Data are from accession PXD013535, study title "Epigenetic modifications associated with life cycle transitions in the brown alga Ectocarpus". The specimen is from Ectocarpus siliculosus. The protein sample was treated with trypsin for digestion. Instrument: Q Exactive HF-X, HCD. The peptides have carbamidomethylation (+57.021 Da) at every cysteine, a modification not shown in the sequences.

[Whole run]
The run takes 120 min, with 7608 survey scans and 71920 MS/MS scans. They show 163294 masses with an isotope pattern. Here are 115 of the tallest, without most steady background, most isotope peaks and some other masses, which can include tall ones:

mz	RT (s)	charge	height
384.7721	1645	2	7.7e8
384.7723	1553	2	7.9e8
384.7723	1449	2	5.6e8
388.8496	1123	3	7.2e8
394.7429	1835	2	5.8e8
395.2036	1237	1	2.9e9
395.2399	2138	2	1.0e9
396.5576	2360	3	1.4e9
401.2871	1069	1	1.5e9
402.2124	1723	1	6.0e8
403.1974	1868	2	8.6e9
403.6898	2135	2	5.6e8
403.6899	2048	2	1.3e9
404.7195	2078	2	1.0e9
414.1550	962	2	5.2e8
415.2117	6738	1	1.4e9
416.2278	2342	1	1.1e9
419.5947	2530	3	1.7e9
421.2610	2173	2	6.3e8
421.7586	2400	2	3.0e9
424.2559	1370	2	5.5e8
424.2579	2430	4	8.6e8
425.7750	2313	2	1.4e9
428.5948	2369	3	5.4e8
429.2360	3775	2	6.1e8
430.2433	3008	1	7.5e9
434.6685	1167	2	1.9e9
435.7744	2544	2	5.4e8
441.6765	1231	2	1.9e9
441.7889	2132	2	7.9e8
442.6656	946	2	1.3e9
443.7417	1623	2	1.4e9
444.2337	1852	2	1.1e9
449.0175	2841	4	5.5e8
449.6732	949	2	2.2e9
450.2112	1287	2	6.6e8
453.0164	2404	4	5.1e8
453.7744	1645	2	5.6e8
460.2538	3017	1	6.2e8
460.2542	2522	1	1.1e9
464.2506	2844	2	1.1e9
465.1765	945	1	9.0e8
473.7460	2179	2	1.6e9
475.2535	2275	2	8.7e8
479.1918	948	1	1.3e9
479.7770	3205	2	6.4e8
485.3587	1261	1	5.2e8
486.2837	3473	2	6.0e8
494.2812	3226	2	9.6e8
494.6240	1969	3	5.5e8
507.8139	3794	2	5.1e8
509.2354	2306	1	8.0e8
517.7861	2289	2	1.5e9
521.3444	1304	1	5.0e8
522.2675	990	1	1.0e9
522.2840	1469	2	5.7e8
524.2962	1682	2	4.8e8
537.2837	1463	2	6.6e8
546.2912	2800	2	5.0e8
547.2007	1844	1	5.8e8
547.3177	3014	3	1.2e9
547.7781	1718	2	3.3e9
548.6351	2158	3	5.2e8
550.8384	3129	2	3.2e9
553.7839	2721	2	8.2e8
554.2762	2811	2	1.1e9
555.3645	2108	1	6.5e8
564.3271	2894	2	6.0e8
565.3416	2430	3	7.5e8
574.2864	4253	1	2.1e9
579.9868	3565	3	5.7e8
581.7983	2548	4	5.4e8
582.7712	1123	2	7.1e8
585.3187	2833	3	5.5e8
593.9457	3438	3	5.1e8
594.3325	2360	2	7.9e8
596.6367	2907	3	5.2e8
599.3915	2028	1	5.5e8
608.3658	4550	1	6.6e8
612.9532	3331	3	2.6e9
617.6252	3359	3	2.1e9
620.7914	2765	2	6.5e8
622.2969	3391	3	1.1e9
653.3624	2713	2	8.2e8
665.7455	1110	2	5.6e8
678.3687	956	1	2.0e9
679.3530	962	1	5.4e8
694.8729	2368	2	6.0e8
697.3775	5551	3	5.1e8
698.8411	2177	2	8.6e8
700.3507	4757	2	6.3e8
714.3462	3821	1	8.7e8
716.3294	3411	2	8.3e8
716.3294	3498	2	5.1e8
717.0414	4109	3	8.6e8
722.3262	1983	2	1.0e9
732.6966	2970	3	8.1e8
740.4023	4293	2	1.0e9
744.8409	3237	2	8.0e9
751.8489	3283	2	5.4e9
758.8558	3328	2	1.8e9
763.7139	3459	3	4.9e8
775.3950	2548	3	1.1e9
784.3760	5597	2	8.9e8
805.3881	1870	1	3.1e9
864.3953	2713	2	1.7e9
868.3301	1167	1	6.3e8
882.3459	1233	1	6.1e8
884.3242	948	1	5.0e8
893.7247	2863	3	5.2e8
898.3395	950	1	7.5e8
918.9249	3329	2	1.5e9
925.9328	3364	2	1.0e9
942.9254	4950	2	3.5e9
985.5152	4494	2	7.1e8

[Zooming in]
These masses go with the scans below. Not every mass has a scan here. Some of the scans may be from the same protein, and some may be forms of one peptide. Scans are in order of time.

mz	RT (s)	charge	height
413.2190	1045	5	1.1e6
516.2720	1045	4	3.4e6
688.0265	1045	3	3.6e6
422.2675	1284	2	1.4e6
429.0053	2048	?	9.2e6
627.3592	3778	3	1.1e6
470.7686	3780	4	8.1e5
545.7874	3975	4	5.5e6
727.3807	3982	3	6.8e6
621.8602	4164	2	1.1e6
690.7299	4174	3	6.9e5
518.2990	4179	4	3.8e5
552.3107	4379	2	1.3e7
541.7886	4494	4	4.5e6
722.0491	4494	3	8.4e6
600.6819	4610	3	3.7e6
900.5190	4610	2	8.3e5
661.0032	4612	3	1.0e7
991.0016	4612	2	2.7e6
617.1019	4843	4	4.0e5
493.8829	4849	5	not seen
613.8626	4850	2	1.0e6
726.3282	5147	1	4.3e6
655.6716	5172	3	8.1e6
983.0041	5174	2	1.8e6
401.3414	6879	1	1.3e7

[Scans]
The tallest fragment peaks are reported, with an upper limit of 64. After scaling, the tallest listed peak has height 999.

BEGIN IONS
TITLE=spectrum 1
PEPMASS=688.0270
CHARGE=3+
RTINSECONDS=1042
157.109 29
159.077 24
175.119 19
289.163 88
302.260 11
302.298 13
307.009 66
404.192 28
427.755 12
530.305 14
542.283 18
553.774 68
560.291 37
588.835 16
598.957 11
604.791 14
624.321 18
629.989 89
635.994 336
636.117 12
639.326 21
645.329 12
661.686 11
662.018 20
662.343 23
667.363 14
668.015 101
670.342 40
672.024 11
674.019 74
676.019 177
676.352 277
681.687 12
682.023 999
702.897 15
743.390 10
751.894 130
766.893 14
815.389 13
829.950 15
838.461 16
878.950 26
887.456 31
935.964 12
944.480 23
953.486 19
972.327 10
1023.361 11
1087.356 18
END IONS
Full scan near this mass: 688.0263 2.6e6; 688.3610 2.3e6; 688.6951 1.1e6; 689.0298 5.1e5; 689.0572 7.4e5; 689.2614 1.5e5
Fragment matches: y1 at 175.12, y3 at 289.16, y4 at 404.19, y5 at 560.29, y13^2+ at 604.79, y16^2+ at 766.89, y20^3+ at 645.33, b5 at 530.31, b8^2+ at 427.76, b12^2+ at 588.84, b16^2+ at 751.89, b17^2+ at 829.95, b18^2+ at 887.46, b20^2+ at 944.48, y1-H2O at 157.11, y5-H2O at 542.28, b16-NH3^2+ at 743.39, b18-NH3^2+ at 878.95, b20-NH3^2+ at 935.96, parent-H2O^3+ at 682.02, int(SA) at 159.08
Suggested sequence: KSASRPARPGPAPGGDRDGGR - 90%
From: Plectin/eS10 N-terminal domain-containing protein (Esi_0071_0067, D7G639)

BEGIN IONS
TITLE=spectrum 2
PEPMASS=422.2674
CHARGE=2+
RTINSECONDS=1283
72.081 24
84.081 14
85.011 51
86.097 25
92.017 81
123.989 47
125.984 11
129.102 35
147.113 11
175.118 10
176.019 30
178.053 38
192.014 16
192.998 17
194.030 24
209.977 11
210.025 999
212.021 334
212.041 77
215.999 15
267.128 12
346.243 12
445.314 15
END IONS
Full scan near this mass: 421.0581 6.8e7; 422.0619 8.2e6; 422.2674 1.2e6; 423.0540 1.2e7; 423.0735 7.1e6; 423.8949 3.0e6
Fragment matches: y1 at 147.11, y3 at 346.24, y4 at 445.31, y1-H2O at 129.10, imm(V) at 72.08, imm(K-NH3) at 84.08, imm(L/I) at 86.10
Suggested sequence: EGVLVAKK - 65%
From: Plectin/eS10 N-terminal domain-containing protein (Esi_0071_0067, D7G639), if the peptide is right

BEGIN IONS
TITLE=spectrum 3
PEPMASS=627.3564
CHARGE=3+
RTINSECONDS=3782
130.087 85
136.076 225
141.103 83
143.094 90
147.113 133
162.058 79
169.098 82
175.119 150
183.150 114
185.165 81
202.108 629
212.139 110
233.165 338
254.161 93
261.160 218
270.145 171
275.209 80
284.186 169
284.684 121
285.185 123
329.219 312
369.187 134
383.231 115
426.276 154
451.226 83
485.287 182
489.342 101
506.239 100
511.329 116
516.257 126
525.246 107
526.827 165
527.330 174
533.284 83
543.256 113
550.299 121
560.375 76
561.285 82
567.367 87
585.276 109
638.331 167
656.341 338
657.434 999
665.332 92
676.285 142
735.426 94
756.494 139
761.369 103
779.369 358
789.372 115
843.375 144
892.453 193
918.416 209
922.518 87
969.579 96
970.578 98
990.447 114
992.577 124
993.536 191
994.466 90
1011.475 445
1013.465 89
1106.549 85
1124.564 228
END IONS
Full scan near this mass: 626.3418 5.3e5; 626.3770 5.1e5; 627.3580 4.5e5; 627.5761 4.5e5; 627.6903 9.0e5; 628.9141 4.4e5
Fragment matches: y1 at 147.11, y2 at 275.21, y4 at 489.34, y5 at 560.38, y6 at 657.43, y6^2+ at 329.22, y7 at 756.49, b4 at 543.26, b5 at 656.34, b8 at 1011.48, b8^2+ at 506.24, b9 at 1124.56, y1-NH3 at 130.09, b4-H2O at 525.25, b5-H2O at 638.33, b9-H2O at 1106.55, int(PAT) at 270.15, int(PATL) at 383.23, imm(Y) at 136.08
Suggested sequence: EYLHLPEEIVPATLKK - 99%
From: Plectin/eS10 N-terminal domain-containing protein (Esi_0071_0067, D7G639)

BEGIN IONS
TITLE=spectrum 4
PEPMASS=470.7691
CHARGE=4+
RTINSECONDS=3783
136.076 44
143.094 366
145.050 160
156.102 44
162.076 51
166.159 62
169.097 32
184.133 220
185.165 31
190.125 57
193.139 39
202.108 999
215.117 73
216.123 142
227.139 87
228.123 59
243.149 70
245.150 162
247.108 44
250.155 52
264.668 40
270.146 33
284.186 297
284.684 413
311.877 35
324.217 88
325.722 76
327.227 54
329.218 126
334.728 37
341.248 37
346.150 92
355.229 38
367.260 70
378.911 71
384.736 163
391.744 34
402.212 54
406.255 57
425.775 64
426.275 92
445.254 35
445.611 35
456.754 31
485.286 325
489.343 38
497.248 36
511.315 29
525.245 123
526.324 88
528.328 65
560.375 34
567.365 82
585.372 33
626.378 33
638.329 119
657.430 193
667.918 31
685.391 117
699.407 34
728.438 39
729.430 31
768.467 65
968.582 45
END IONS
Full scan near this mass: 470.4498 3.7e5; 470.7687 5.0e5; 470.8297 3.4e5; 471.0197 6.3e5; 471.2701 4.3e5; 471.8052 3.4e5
Same neutral mass as scan 3, in a different charge state and at about the same time. Recurring here: scan 3's y4, y5, y6 and y6^2+.
Fragment matches: y4 at 489.34, y5 at 560.38, y6 at 657.43, y6^2+ at 329.22, y13-NH3^2+ at 729.43, b4-H2O at 525.25, b5-H2O at 638.33, imm(Y) at 136.08
Suggested sequence: EYLHLPEEIVPATLKK - 60%
From: Plectin/eS10 N-terminal domain-containing protein (Esi_0071_0067, D7G639), if the peptide is right

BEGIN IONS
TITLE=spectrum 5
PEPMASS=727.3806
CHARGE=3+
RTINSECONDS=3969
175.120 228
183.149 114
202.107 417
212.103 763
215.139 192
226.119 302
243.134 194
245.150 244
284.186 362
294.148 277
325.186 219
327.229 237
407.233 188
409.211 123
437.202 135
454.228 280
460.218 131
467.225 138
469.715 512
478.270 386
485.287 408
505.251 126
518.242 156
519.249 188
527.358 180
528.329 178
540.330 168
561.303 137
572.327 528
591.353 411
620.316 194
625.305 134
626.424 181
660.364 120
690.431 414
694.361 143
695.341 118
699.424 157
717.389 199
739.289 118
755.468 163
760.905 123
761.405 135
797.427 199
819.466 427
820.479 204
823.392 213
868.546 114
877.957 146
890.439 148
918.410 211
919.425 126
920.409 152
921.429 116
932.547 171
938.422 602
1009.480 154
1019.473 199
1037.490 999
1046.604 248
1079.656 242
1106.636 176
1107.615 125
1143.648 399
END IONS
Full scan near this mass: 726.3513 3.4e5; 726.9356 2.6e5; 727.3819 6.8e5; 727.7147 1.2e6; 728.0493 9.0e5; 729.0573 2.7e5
Fragment matches: y2 at 294.15, y3 at 407.23, y4 at 478.27, y5 at 591.35, y7 at 819.47, y8 at 932.55, y10 at 1143.65, y10^2+ at 572.33, b7 at 823.39, b8 at 938.42, b8^2+ at 469.72, b9 at 1037.49, b9^2+ at 519.25, y5-CH4SO at 527.36, y6-CH4SO at 626.42, y7-CH4SO at 755.47, y8-CH4SO at 868.55, y10-CH4SO^2+ at 540.33, b8-H2O at 920.41, b9-H2O at 1019.47, int(PN) at 212.10, int(EI-CO) at 215.14, int(EI) at 243.13, int(PNL) at 325.19, int(PNLE) at 454.23
Suggested sequence: AKHDEIEDVPNLEVLALM(+15.99)K - 99%
From: Plectin/eS10 N-terminal domain-containing protein (Esi_0071_0067, D7G639)

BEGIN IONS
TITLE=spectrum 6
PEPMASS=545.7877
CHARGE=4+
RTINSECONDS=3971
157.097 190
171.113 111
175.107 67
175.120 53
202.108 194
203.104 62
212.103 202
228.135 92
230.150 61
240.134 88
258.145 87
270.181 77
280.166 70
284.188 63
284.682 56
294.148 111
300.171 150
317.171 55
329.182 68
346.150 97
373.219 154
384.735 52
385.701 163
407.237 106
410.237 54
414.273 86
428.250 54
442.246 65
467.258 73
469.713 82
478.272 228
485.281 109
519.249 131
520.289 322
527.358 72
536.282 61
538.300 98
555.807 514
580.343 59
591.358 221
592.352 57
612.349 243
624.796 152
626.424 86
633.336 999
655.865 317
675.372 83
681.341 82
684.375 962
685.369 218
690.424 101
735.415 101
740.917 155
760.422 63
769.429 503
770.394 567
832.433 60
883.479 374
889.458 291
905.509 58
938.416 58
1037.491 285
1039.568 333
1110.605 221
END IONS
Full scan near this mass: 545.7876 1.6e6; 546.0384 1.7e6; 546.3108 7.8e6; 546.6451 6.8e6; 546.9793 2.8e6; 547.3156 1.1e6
Same neutral mass as scan 5, in a different charge state and at about the same time. Recurring here: scan 5's b8, b8^2+, b9, b9^2+, y2, y3, y4 and y5.
Fragment matches: y2 at 294.15, y3 at 407.24, y4 at 478.27, y5 at 591.36, y6 at 690.42, y7^2+ at 410.24, b8 at 938.42, b8^2+ at 469.71, b9 at 1037.49, b9^2+ at 519.25, b11^2+ at 624.80, b12^2+ at 681.34, y2-CH4SO at 230.15, y4-CH4SO at 414.27, y5-CH4SO at 527.36, y6-CH4SO at 626.42
Suggested sequence: AKHDEIEDVPNLEVLALM(+15.99)K - 90%
From: Plectin/eS10 N-terminal domain-containing protein (Esi_0071_0067, D7G639)
Probably mixed in: VGLGSLAGVIHPYPTR/3 at m/z 546.31, with b2 at 157.10, y1 at 175.12, b3 at 270.18, y3 at 373.22, y4 at 536.28, y5 at 633.34, y6 at 770.39, y7 at 883.48, y9 at 1039.57, y10 at 1110.61

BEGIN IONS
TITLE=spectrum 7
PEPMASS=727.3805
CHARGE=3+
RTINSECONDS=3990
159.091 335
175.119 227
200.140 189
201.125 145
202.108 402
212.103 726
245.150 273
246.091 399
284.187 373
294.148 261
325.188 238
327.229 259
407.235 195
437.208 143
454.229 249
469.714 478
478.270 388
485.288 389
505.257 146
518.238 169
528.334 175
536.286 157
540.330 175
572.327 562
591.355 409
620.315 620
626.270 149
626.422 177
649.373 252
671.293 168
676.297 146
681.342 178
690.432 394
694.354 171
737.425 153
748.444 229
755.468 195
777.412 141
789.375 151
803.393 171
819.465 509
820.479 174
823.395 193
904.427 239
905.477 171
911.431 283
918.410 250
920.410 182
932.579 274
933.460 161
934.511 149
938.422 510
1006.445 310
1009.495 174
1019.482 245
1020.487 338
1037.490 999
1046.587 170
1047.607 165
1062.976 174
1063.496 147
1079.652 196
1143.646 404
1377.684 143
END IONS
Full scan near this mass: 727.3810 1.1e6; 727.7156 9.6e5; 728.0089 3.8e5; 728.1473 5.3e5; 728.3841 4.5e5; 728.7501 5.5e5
The same precursor as scan 5 and at about the same time. The peaks in common include scan 5's b9, y2, y3, y4, y5, y7, y10 and y10^2+.
Fragment matches: y2 at 294.15, y3 at 407.24, y4 at 478.27, y5 at 591.36, y7 at 819.47, y9 at 1046.59, y10 at 1143.65, y10^2+ at 572.33, b2 at 200.14, b6 at 694.35, b7 at 823.40, b8 at 938.42, b8^2+ at 469.71, b9 at 1037.49, b12^2+ at 681.34, y6-CH4SO at 626.42, y7-CH4SO at 755.47, y10-CH4SO at 1079.65, y10-CH4SO^2+ at 540.33, b8-H2O at 920.41, b9-H2O at 1019.48, a9 at 1009.50, int(PNL) at 325.19, int(PNLE) at 454.23
Suggested sequence: AKHDEIEDVPNLEVLALM(+15.99)K - 99%
From: Plectin/eS10 N-terminal domain-containing protein (Esi_0071_0067, D7G639)

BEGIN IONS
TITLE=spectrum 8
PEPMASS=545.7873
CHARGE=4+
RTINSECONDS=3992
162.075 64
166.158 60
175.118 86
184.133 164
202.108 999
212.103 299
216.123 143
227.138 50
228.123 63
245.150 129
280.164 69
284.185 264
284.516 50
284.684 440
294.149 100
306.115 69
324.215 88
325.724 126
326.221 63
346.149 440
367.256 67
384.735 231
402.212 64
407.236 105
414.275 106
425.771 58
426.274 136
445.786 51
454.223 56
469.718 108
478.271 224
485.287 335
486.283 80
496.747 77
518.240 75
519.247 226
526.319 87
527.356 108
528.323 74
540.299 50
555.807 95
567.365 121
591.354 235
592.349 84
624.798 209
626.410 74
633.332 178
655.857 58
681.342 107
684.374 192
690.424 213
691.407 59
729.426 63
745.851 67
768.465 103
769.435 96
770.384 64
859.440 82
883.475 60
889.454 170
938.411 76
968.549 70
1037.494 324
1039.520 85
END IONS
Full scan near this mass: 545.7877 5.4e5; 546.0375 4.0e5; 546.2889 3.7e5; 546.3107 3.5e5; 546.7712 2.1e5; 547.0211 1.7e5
The same neutral mass as scan 5, in a different charge state and at about the same time. Recurring here: that scan's b8, b8^2+, b9, b9^2+, y2, y3, y4 and y5.
Fragment matches: y2 at 294.15, y3 at 407.24, y4 at 478.27, y5 at 591.35, y6 at 690.42, b8 at 938.41, b8^2+ at 469.72, b9 at 1037.49, b9^2+ at 519.25, b11^2+ at 624.80, b12^2+ at 681.34, b13^2+ at 745.85, y4-CH4SO at 414.28, y5-CH4SO at 527.36
Suggested sequence: AKHDEIEDVPNLEVLALM(+15.99)K - 99%
From: Plectin/eS10 N-terminal domain-containing protein (Esi_0071_0067, D7G639)

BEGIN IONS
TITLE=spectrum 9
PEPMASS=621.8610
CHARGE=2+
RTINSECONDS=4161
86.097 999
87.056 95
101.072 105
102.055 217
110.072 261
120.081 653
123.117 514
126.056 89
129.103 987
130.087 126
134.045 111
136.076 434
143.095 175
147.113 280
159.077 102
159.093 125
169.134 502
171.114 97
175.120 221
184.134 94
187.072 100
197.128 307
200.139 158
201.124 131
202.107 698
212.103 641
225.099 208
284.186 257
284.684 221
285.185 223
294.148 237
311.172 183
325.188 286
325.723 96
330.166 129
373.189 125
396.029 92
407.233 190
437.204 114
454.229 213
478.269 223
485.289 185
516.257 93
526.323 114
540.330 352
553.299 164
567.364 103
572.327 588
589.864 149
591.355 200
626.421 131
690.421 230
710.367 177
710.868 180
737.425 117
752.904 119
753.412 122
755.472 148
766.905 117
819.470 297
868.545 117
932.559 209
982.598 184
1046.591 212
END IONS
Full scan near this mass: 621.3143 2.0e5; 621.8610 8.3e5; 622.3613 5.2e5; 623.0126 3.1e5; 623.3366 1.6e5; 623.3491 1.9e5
Against scan 7, the neutral mass is about 937.41 Da lighter. The peaks in common include scan 7's y2, y3, y4, y5, y7, y9 and y10^2+.
Fragment matches: y1 at 147.11, y2 at 294.15, y3 at 407.23, y4 at 478.27, y5 at 591.36, y6 at 690.42, y7 at 819.47, y8 at 932.56, y9 at 1046.59, y10^2+ at 572.33, b2 at 197.13, b3 at 311.17, b5 at 553.30, y1-H2O at 129.10, y1-NH3 at 130.09, y6-CH4SO at 626.42, y7-CH4SO at 755.47, y9-CH4SO at 982.60, y10-CH4SO^2+ at 540.33, a2 at 169.13, parent-CH4SO^2+ at 589.86, int(PNL) at 325.19, int(PNLE) at 454.23, imm(L/I) at 86.10, imm(N) at 87.06, imm(E) at 102.06
Suggested sequence: VPNLEVLALM(+15.99)K - 99%
From: Plectin/eS10 N-terminal domain-containing protein (Esi_0071_0067, D7G639)

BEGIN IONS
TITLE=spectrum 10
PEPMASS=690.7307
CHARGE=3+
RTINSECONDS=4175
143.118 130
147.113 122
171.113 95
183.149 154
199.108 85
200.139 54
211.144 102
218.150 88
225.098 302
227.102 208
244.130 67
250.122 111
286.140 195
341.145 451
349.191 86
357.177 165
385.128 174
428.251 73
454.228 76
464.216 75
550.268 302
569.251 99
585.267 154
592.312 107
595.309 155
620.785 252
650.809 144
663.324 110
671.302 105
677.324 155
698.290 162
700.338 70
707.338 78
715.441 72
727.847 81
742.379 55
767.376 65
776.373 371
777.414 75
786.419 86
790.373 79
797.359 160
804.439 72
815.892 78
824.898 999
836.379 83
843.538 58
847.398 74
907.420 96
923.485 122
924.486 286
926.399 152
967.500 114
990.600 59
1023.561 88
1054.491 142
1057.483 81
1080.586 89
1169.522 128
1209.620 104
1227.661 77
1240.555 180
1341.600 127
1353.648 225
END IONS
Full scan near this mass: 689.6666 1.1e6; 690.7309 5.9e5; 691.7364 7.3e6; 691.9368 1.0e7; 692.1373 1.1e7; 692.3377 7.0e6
Fragment matches: y1 at 147.11, y2 at 218.15, y7 at 715.44, y8 at 843.54, y9 at 990.60, b7 at 804.44, b8 at 967.50, b9 at 1080.59, b10 at 1227.66, y2-H2O at 200.14, b7-H2O at 786.42
Suggested sequence: NRLAVYSYLFKEGVLVAK - 90%
From: Plectin/eS10 N-terminal domain-containing protein (Esi_0071_0067, D7G639)

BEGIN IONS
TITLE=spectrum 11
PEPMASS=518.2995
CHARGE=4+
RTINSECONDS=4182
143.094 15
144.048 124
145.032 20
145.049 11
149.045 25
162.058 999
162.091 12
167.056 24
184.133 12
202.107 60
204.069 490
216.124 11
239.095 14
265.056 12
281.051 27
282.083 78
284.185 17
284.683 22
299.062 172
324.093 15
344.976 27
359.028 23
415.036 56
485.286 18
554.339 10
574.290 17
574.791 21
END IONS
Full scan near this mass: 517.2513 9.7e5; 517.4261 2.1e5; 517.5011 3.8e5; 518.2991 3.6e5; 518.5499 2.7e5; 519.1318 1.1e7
Fragment matches: b5 at 554.34
Suggested sequence: NRLAVYSYLFKEGVLVAK - 60%
From: Plectin/eS10 N-terminal domain-containing protein (Esi_0071_0067, D7G639), if the peptide is right

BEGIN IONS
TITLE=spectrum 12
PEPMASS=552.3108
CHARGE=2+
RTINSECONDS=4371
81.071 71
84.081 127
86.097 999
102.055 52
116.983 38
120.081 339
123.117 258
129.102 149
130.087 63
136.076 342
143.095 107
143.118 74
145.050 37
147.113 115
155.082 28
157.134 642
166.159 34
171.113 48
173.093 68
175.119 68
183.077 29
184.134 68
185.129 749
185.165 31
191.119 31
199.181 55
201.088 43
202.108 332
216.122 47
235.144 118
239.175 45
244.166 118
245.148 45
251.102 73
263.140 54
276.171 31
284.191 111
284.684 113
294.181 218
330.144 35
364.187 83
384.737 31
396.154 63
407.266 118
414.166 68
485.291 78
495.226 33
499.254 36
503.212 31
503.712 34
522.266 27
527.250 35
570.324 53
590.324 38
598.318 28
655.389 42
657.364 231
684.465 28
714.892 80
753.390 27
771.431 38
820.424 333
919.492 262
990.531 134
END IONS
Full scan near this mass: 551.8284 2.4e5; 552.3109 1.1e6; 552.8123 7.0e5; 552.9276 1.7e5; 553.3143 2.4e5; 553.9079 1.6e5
Fragment matches: y1 at 147.11, y2 at 294.18, y3 at 407.27, y4 at 570.32, y5 at 657.36, y6 at 820.42, y7 at 919.49, y8 at 990.53, b2 at 185.13, y1-H2O at 129.10, y1-NH3 at 130.09, y2-H2O at 276.17, a2 at 157.13, int(AV-CO) at 143.12, int(AV) at 171.11, int(VY-CO) at 235.14, int(YS) at 251.10, int(VY) at 263.14, int(SYL) at 364.19, int(YSY-H2O) at 396.15, int(YSY) at 414.17, int(YSYL) at 527.25, imm(K-NH3) at 84.08, imm(L/I) at 86.10, imm(F) at 120.08, imm(Y) at 136.08
Suggested sequence: LAVYSYLFK - 99%
From: Plectin/eS10 N-terminal domain-containing protein (Esi_0071_0067, D7G639)

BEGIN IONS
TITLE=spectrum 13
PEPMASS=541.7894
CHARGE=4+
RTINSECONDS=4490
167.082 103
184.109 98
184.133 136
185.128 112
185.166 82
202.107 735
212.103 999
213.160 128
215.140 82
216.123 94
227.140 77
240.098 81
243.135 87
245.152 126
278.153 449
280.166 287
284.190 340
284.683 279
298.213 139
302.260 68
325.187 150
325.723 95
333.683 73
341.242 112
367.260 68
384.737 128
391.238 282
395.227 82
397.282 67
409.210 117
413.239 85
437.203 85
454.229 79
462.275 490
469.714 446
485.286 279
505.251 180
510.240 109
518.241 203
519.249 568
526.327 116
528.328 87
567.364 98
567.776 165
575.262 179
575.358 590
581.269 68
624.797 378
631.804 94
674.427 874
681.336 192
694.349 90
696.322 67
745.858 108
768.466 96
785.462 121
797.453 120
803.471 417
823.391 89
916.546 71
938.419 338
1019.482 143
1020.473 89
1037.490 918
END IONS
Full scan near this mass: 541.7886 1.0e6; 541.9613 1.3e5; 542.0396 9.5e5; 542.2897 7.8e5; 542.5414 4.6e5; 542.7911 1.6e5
Compared with scan 7, the neutral mass is about 15.99 Da lighter. Recurring here: scan 7's b6, b7, b8, b8^2+, b9 and b12^2+. Moved by the same mass: scan 7's y2 to 278.15, y3 to 391.24, y4 to 462.28, y5 to 575.36, y7 to 803.47.
Fragment matches: y2 at 278.15, y3 at 391.24, y4 at 462.28, y5 at 575.36, y6 at 674.43, y7 at 803.47, y8 at 916.55, b5 at 581.27, b6 at 694.35, b7 at 823.39, b8 at 938.42, b8^2+ at 469.71, b9 at 1037.49, b9^2+ at 519.25, b10^2+ at 567.78, b11^2+ at 624.80, b12^2+ at 681.34, b13^2+ at 745.86, y7-H2O at 785.46, b9-H2O at 1019.48, b9-NH3 at 1020.47, b9-H2O^2+ at 510.24, int(PN-CO) at 184.11, int(LA) at 185.13, int(VL-CO) at 185.17, int(PN) at 212.10, int(VL) at 213.16, int(EI-CO) at 215.14, int(EI) at 243.14, int(LAL) at 298.21, int(PNL) at 325.19, int(VLAL) at 397.28, int(EVLA) at 413.24, int(PNLE) at 454.23
Suggested sequence: AKHDEIEDVPNLEVLALMK - 99%
From: Plectin/eS10 N-terminal domain-containing protein (Esi_0071_0067, D7G639)

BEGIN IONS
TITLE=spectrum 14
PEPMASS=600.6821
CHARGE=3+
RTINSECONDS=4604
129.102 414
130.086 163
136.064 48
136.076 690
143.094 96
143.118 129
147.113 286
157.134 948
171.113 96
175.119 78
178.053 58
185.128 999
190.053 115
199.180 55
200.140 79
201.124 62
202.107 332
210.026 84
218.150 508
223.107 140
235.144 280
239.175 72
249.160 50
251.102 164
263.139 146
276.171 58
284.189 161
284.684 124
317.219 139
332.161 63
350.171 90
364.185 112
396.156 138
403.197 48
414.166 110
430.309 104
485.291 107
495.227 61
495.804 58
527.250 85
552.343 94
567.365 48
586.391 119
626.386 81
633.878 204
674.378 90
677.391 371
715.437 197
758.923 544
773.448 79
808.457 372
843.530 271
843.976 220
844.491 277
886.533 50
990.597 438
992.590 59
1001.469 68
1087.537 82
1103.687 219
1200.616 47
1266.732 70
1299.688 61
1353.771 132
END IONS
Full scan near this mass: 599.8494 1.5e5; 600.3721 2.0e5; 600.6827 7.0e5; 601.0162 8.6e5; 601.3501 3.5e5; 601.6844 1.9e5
Relative to scan 10, the neutral mass is about 270.15 Da lighter. The peaks in common include scan 10's y1, y2, y7, y8 and y9.
Fragment matches: y1 at 147.11, y2 at 218.15, y3 at 317.22, y6 at 586.39, y7 at 715.44, y8 at 843.53, y9 at 990.60, y9^2+ at 495.80, y10 at 1103.69, y10^2+ at 552.34, y11^2+ at 633.88, y12 at 1353.77, y12^2+ at 677.39, y13^2+ at 758.92, y14^2+ at 808.46, y15^2+ at 843.98, b2 at 185.13, y1-H2O at 129.10, y1-NH3 at 130.09, y2-H2O at 200.14, y2-NH3 at 201.12, a2 at 157.13, int(AV-CO) at 143.12, int(AV) at 171.11, int(YS-CO) at 223.11, int(VY-CO) at 235.14, int(YS) at 251.10, int(VY) at 263.14, int(FK) at 276.17, int(VYS-H2O) at 332.16, int(VYS) at 350.17, int(SYL) at 364.19, int(YSY-H2O) at 396.16, int(YSY) at 414.17, int(YSYL) at 527.25, imm(Y) at 136.08
Suggested sequence: LAVYSYLFKEGVLVAK - 99%
From: Plectin/eS10 N-terminal domain-containing protein (Esi_0071_0067, D7G639)

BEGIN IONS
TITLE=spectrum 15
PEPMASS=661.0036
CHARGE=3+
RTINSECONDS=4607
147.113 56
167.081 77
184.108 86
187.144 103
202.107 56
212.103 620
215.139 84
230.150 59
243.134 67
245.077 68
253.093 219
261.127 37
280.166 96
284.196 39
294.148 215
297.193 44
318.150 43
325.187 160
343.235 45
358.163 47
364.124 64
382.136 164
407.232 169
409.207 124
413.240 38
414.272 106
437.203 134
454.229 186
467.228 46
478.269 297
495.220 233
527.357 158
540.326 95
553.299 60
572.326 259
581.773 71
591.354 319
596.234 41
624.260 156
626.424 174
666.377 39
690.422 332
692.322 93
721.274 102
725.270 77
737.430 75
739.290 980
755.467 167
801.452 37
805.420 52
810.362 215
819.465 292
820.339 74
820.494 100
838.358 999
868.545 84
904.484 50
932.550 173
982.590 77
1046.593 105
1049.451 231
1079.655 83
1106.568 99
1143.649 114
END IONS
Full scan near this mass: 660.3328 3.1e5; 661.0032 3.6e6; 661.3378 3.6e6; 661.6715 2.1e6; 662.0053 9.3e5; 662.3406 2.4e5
Compared with scan 7, the neutral mass is about 199.13 Da lighter. The peaks in common include that scan's y2, y3, y4, y5, y7, y9, y10 and y10^2+. Moved by the same mass, divided by the ion's charge: scan 7's b6 to 495.22 (b4 here), b7 to 624.26 (b5 here), b8 to 739.29 (b6 here), b9 to 838.36 (b7 here), b12^2+ to 581.77 (b10^2+ here).
Fragment matches: y1 at 147.11, y2 at 294.15, y3 at 407.23, y4 at 478.27, y5 at 591.35, y6 at 690.42, y7 at 819.47, y8 at 932.55, y9 at 1046.59, y10 at 1143.65, y10^2+ at 572.33, b2 at 253.09, b3 at 382.14, b4 at 495.22, b5 at 624.26, b6 at 739.29, b7 at 838.36, b9 at 1049.45, b10^2+ at 581.77, y2-CH4SO at 230.15, y3-CH4SO at 343.24, y4-CH4SO at 414.27, y5-CH4SO at 527.36, y6-CH4SO at 626.42, y7-CH4SO at 755.47, y7-H2O at 801.45, y8-CH4SO at 868.55, y9-CH4SO at 982.59, y10-CH4SO^2+ at 540.33, b3-H2O at 364.12, b6-H2O at 721.27, a4 at 467.23, a7 at 810.36, int(PN-CO) at 184.11, int(PN) at 212.10, int(EI-CO) at 215.14, int(EI) at 243.13, int(DE) at 245.08, int(LM(+15.99)) at 261.13, int(VLA) at 284.20, int(PNL) at 325.19, int(DEI) at 358.16, int(EVLA) at 413.24, int(PNLE) at 454.23, int(PNLEV) at 553.30
Suggested sequence: HDEIEDVPNLEVLALM(+15.99)K - 99%
From: Plectin/eS10 N-terminal domain-containing protein (Esi_0071_0067, D7G639)

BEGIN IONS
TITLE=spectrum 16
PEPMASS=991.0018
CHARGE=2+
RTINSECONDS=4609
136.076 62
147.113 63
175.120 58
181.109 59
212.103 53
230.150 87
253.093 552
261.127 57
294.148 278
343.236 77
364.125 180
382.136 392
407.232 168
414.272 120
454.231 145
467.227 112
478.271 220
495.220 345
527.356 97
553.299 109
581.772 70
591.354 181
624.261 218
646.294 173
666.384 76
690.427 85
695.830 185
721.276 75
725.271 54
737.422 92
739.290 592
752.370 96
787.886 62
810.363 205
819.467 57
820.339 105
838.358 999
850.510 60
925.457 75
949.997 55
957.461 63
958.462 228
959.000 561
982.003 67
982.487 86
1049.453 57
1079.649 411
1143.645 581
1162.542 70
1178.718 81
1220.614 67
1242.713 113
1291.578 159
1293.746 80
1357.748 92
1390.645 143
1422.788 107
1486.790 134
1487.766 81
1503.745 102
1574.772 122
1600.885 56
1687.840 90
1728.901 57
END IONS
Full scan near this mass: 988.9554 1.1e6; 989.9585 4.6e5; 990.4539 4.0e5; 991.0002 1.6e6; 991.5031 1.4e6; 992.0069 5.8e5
Same neutral mass as scan 15, in a different charge state and at about the same time. Shared peaks include scan 15's y1, y2, y3, y4, y5, y6, y7 and y10.
Fragment matches: y1 at 147.11, y2 at 294.15, y3 at 407.23, y4 at 478.27, y5 at 591.35, y6 at 690.43, y7 at 819.47, y10 at 1143.65, y11 at 1242.71, y12 at 1357.75, y13 at 1486.79, y15 at 1728.90, b2 at 253.09, b3 at 382.14, b4 at 495.22, b5 at 624.26, b6 at 739.29, b7 at 838.36, b9 at 1049.45, b10 at 1162.54, b10^2+ at 581.77, b11 at 1291.58, b11^2+ at 646.29, b12 at 1390.65, b12^2+ at 695.83, b13 at 1503.75, b13^2+ at 752.37, b14 at 1574.77, b14^2+ at 787.89, b15 at 1687.84, y2-CH4SO at 230.15, y3-CH4SO at 343.24, y4-CH4SO at 414.27, y5-CH4SO at 527.36, y10-CH4SO at 1079.65, y11-CH4SO at 1178.72, y12-CH4SO at 1293.75, y13-CH4SO at 1422.79, b3-H2O at 364.13, b6-H2O at 721.28, b7-H2O at 820.34, a4 at 467.23, a7 at 810.36, parent-CH4SO^2+ at 959.00, parent-H2O^2+ at 982.00, parent-NH3^2+ at 982.49, int(PN) at 212.10, int(LM(+15.99)) at 261.13, int(PNLE) at 454.23, int(PNLEV) at 553.30, int(PNLEVL) at 666.38
Suggested sequence: HDEIEDVPNLEVLALM(+15.99)K - 99%
From: Plectin/eS10 N-terminal domain-containing protein (Esi_0071_0067, D7G639)

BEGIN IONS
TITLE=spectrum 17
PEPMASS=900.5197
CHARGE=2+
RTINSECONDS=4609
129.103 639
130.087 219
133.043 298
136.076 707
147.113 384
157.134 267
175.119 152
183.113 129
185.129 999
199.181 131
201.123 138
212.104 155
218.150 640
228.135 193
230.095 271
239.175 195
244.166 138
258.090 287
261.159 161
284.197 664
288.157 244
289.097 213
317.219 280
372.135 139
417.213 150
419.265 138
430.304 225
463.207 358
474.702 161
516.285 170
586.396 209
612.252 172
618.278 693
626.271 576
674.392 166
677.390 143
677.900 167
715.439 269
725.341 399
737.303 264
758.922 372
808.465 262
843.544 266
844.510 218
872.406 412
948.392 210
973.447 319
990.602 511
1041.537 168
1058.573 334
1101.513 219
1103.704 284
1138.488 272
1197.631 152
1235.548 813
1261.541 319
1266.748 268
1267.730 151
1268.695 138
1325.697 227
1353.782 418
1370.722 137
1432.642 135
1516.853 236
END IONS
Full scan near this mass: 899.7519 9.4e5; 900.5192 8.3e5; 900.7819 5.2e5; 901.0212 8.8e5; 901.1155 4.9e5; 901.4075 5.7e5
The same neutral mass as scan 14, in a different charge state and at about the same time. Shared peaks include that scan's y6, y7, y8, y9, y12, y12^2+, y13^2+ and y14^2+.
Fragment matches: y1 at 147.11, y2 at 218.15, y3 at 317.22, y4 at 430.30, y6 at 586.40, y7 at 715.44, y8 at 843.54, y9 at 990.60, y11 at 1266.75, y12 at 1353.78, y12^2+ at 677.39, y13 at 1516.85, y13^2+ at 758.92, y14^2+ at 808.47, b2 at 185.13, b3 at 284.20, b12 at 1370.72, y1-H2O at 129.10, y1-NH3 at 130.09, y2-NH3 at 201.12, b5-H2O at 516.29, b10-NH3 at 1197.63, a2 at 157.13, int(LF) at 261.16, imm(Y) at 136.08
Suggested sequence: LAVYSYLFKEGVLVAK - 99%
From: Plectin/eS10 N-terminal domain-containing protein (Esi_0071_0067, D7G639)

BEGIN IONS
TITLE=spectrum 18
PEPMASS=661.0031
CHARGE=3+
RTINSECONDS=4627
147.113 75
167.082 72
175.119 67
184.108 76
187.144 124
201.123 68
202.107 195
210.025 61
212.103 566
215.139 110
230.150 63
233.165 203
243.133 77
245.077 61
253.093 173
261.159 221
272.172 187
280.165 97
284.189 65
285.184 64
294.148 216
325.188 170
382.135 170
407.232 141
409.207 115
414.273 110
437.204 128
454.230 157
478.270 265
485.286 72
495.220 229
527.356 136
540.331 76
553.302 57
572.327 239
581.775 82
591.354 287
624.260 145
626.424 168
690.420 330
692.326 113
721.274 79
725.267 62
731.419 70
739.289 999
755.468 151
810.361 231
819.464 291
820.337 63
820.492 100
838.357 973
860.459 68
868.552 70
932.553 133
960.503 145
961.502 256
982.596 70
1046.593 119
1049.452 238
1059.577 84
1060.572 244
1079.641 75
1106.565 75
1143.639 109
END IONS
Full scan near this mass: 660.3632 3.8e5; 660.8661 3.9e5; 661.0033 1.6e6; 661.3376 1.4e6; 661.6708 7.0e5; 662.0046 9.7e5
Same precursor as scan 15 and at about the same time. The peaks in common include scan 15's y4, y5, y6, y7, y8, y9, y10 and y10^2+.
Fragment matches: y1 at 147.11, y2 at 294.15, y3 at 407.23, y4 at 478.27, y5 at 591.35, y6 at 690.42, y7 at 819.46, y8 at 932.55, y9 at 1046.59, y10 at 1143.64, y10^2+ at 572.33, b2 at 253.09, b3 at 382.14, b4 at 495.22, b5 at 624.26, b6 at 739.29, b7 at 838.36, b9 at 1049.45, b10^2+ at 581.78, y2-CH4SO at 230.15, y4-CH4SO at 414.27, y5-CH4SO at 527.36, y6-CH4SO at 626.42, y7-CH4SO at 755.47, y8-CH4SO at 868.55, y9-CH4SO at 982.60, y10-CH4SO at 1079.64, b6-H2O at 721.27, a7 at 810.36, int(PN-CO) at 184.11, int(PN) at 212.10, int(EI-CO) at 215.14, int(EI) at 243.13, int(DE) at 245.08, int(PNL) at 325.19, int(PNLE) at 454.23, int(PNLEV) at 553.30
Suggested sequence: HDEIEDVPNLEVLALM(+15.99)K - 99%
From: Plectin/eS10 N-terminal domain-containing protein (Esi_0071_0067, D7G639)

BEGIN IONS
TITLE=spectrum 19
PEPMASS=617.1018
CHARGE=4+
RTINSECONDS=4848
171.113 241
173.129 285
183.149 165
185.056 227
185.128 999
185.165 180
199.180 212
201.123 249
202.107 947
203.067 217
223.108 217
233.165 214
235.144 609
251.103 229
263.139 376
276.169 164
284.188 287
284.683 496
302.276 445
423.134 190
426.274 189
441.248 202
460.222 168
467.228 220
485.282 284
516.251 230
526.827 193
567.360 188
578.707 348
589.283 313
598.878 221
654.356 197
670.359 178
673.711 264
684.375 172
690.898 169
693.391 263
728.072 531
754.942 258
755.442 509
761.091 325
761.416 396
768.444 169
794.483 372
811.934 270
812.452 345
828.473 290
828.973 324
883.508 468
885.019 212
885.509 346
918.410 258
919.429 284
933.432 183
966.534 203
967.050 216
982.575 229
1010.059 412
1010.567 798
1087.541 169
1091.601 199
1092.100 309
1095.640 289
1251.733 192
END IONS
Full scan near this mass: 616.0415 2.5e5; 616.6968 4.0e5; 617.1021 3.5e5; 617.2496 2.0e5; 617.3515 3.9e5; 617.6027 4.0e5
Relative to scan 17, the neutral mass is about 665.35 Da heavier. Shared peaks include scan 17's b2. Moved by the same mass: that scan's y1 to 812.45 (y6 here), y2 to 883.51 (y7 here), y3 to 982.58 (y8 here), y4 to 1095.64 (y9 here), y6 to 1251.73 (y11 here).
Fragment matches: y3 at 441.25, y5 at 684.38, y6 at 812.45, y7 at 883.51, y8 at 982.58, y9 at 1095.64, y11 at 1251.73, y12^2+ at 690.90, y13^2+ at 754.94, y14^2+ at 828.47, y15^2+ at 885.02, y17^2+ at 1010.06, y17^3+ at 673.71, y18^2+ at 1091.60, y18^3+ at 728.07, y19^3+ at 761.09, b2 at 185.13, y2-H2O at 276.17, y14^2+ M+1 at 828.97, y17^2+ M+1 at 1010.57, y18^2+ M+1 at 1092.10
Suggested sequence: LAVYSYLFKEGVLVAKKDFFK - 99%
From: Plectin/eS10 N-terminal domain-containing protein (Esi_0071_0067, D7G639)

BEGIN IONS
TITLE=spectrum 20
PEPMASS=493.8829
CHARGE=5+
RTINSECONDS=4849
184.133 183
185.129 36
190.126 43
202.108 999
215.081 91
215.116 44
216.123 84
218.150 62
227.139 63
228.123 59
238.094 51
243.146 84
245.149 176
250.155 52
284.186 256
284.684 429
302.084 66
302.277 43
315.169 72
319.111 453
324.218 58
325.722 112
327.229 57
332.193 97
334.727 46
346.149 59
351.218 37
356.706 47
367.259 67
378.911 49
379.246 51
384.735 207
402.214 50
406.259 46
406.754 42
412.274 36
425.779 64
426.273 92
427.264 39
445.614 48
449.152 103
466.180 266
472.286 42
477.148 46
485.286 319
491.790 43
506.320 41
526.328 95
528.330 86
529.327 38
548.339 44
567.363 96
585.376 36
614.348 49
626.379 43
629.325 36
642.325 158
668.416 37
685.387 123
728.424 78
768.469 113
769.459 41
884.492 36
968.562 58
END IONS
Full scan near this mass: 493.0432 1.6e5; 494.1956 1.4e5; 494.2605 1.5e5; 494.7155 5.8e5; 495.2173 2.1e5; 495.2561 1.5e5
Fragment matches: y8^2+ at 491.79, y9^2+ at 548.34, y11^2+ at 626.38, b2 at 185.13
Suggested sequence: LAVYSYLFKEGVLVAKKDFFK - 60%
From: Plectin/eS10 N-terminal domain-containing protein (Esi_0071_0067, D7G639), if the peptide is right

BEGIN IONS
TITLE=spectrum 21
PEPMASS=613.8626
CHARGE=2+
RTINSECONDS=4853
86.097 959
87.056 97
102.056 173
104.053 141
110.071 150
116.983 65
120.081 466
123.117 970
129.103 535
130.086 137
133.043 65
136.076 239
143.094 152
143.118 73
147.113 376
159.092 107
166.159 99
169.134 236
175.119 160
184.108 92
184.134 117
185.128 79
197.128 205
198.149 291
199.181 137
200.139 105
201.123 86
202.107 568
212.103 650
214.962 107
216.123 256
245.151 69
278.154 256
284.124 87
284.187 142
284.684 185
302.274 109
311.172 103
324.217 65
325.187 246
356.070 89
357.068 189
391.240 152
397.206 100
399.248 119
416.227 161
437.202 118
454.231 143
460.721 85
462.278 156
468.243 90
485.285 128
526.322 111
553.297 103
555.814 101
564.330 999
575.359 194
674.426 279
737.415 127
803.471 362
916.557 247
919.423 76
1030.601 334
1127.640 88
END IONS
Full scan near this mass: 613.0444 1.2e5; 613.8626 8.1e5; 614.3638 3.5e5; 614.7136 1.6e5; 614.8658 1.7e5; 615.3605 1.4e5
Relative to scan 9, the neutral mass is about 16.00 Da lighter. Recurring here: that scan's b2, b3, b5 and y1. Moved by the same mass: scan 9's y2 to 278.15, y3 to 391.24, y4 to 462.28, y5 to 575.36, y6 to 674.43.
Fragment matches: y1 at 147.11, y2 at 278.15, y3 at 391.24, y4 at 462.28, y5 at 575.36, y6 at 674.43, y7 at 803.47, y8 at 916.56, y9 at 1030.60, y10 at 1127.64, y10^2+ at 564.33, b2 at 197.13, b3 at 311.17, b5 at 553.30, y1-H2O at 129.10, y1-NH3 at 130.09, y10-NH3^2+ at 555.81, a2 at 169.13, int(PNL) at 325.19, int(PNLE) at 454.23, imm(L/I) at 86.10, imm(N) at 87.06, imm(E) at 102.06, imm(M) at 104.05
Suggested sequence: VPNLEVLALMK - 99%
From: Plectin/eS10 N-terminal domain-containing protein (Esi_0071_0067, D7G639)

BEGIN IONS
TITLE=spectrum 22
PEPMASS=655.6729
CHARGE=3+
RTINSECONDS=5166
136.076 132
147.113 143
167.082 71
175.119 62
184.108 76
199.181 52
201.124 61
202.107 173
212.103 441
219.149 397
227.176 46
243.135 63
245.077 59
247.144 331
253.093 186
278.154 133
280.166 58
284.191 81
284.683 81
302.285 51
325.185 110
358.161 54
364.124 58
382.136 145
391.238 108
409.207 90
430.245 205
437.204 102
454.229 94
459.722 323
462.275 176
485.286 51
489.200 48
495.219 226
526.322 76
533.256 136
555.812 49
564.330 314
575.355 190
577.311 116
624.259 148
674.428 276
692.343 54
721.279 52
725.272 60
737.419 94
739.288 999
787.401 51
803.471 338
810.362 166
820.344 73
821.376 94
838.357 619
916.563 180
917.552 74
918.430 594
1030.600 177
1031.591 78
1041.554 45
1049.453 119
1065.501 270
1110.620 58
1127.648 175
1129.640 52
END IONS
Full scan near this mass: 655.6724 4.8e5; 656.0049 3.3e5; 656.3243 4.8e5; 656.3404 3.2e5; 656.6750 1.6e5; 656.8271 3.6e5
Against scan 18, the neutral mass is about 15.99 Da lighter. Shared peaks include scan 18's b2, b3, b4, b5, b6, b7, b9 and y1. Shifted by that mass: that scan's y2 to 278.15, y3 to 391.24, y4 to 462.28, y5 to 575.36, y6 to 674.43.
Fragment matches: y1 at 147.11, y2 at 278.15, y3 at 391.24, y4 at 462.28, y5 at 575.36, y6 at 674.43, y7 at 803.47, y8 at 916.56, y9 at 1030.60, y10 at 1127.65, y10^2+ at 564.33, b2 at 253.09, b3 at 382.14, b4 at 495.22, b5 at 624.26, b6 at 739.29, b7 at 838.36, b9 at 1049.45, y10-NH3 at 1110.62, y10-NH3^2+ at 555.81, b3-H2O at 364.12, b6-H2O at 721.28, b7-H2O at 820.34, a7 at 810.36, int(PN-CO) at 184.11, int(PN) at 212.10, int(EI) at 243.14, int(DE) at 245.08, int(PNL) at 325.19, int(DEI) at 358.16, int(PNLE) at 454.23
Suggested sequence: HDEIEDVPNLEVLALMK - 99%
From: Plectin/eS10 N-terminal domain-containing protein (Esi_0071_0067, D7G639)

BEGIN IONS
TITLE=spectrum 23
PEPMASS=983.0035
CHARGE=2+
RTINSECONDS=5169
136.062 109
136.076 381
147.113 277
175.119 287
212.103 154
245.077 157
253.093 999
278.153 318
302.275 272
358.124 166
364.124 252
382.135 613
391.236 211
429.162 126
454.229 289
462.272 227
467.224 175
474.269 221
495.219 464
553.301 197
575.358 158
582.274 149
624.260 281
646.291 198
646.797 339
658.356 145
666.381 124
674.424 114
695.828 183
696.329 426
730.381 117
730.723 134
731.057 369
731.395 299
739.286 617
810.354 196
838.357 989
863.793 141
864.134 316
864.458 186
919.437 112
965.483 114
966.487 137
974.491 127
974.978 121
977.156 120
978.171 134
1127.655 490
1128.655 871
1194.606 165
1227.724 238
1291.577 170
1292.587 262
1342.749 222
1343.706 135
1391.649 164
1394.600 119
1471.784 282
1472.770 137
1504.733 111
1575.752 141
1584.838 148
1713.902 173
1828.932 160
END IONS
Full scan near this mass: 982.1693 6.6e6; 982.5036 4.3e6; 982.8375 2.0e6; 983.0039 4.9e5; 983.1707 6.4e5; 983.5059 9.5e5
The same neutral mass as scan 22, at another charge and at about the same time. Shared peaks include scan 22's b7, y1, y2, y3, y4, y5, y6 and y10.
Fragment matches: y1 at 147.11, y2 at 278.15, y3 at 391.24, y4 at 462.27, y5 at 575.36, y6 at 674.42, y10 at 1127.66, b2 at 253.09, b3 at 382.14, b4 at 495.22, b5 at 624.26, b6 at 739.29, b7 at 838.36, b11 at 1291.58, b11^2+ at 646.29, b12^2+ at 695.83, b3-H2O at 364.12, a4 at 467.22, parent-NH3^2+ at 974.49, int(PN) at 212.10, int(DE) at 245.08, int(PNLE) at 454.23, int(PNLEVL) at 666.38, b11 M+1 at 1292.59
Suggested sequence: HDEIEDVPNLEVLALMK - 99%
From: Plectin/eS10 N-terminal domain-containing protein (Esi_0071_0067, D7G639)

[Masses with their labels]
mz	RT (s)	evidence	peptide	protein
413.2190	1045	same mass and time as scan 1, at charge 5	KSASRPARPGPAPGGDRDGGR	Plectin/eS10 N-terminal domain-containing protein (D7G639)
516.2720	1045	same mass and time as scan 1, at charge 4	KSASRPARPGPAPGGDRDGGR	Plectin/eS10 N-terminal domain-containing protein (D7G639)
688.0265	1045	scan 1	KSASRPARPGPAPGGDRDGGR	Plectin/eS10 N-terminal domain-containing protein (D7G639)
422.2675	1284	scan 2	EGVLVAKK (uncertain)	Plectin/eS10 N-terminal domain-containing protein (D7G639), if the peptide is right
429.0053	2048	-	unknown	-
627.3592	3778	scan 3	EYLHLPEEIVPATLKK	Plectin/eS10 N-terminal domain-containing protein (D7G639)
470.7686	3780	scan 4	EYLHLPEEIVPATLKK (uncertain)	Plectin/eS10 N-terminal domain-containing protein (D7G639), if the peptide is right
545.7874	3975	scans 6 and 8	AKHDEIEDVPNLEVLALM(+15.99)K	Plectin/eS10 N-terminal domain-containing protein (D7G639)
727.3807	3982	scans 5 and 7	AKHDEIEDVPNLEVLALM(+15.99)K	Plectin/eS10 N-terminal domain-containing protein (D7G639)
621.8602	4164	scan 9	VPNLEVLALM(+15.99)K	Plectin/eS10 N-terminal domain-containing protein (D7G639)
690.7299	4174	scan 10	NRLAVYSYLFKEGVLVAK	Plectin/eS10 N-terminal domain-containing protein (D7G639)
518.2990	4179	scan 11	NRLAVYSYLFKEGVLVAK (uncertain)	Plectin/eS10 N-terminal domain-containing protein (D7G639), if the peptide is right
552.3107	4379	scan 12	LAVYSYLFK	Plectin/eS10 N-terminal domain-containing protein (D7G639)
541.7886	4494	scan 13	AKHDEIEDVPNLEVLALMK	Plectin/eS10 N-terminal domain-containing protein (D7G639)
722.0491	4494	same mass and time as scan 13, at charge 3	AKHDEIEDVPNLEVLALMK	Plectin/eS10 N-terminal domain-containing protein (D7G639)
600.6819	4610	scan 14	LAVYSYLFKEGVLVAK	Plectin/eS10 N-terminal domain-containing protein (D7G639)
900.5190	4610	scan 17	LAVYSYLFKEGVLVAK	Plectin/eS10 N-terminal domain-containing protein (D7G639)
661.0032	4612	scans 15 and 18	HDEIEDVPNLEVLALM(+15.99)K	Plectin/eS10 N-terminal domain-containing protein (D7G639)
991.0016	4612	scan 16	HDEIEDVPNLEVLALM(+15.99)K	Plectin/eS10 N-terminal domain-containing protein (D7G639)
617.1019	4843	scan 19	LAVYSYLFKEGVLVAKKDFFK	Plectin/eS10 N-terminal domain-containing protein (D7G639)
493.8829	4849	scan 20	LAVYSYLFKEGVLVAKKDFFK (uncertain)	Plectin/eS10 N-terminal domain-containing protein (D7G639), if the peptide is right
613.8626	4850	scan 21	VPNLEVLALMK	Plectin/eS10 N-terminal domain-containing protein (D7G639)
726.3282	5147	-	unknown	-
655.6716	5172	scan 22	HDEIEDVPNLEVLALMK	Plectin/eS10 N-terminal domain-containing protein (D7G639)
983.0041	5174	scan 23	HDEIEDVPNLEVLALMK	Plectin/eS10 N-terminal domain-containing protein (D7G639)
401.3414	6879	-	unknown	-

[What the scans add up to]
- Scans 1, 3, 5, 6, 7, 8, 9, 10, 12, 13, 14, 15, 16, 17, 18, 19, 21, 22 and 23: 9 peptides of Plectin/eS10 N-terminal domain-containing protein (Esi_0071_0067, D7G639). These scans cover residues 7-48 and 79-114 of its 160 residues. Scans 2, 4, 11 and 20 may belong here too.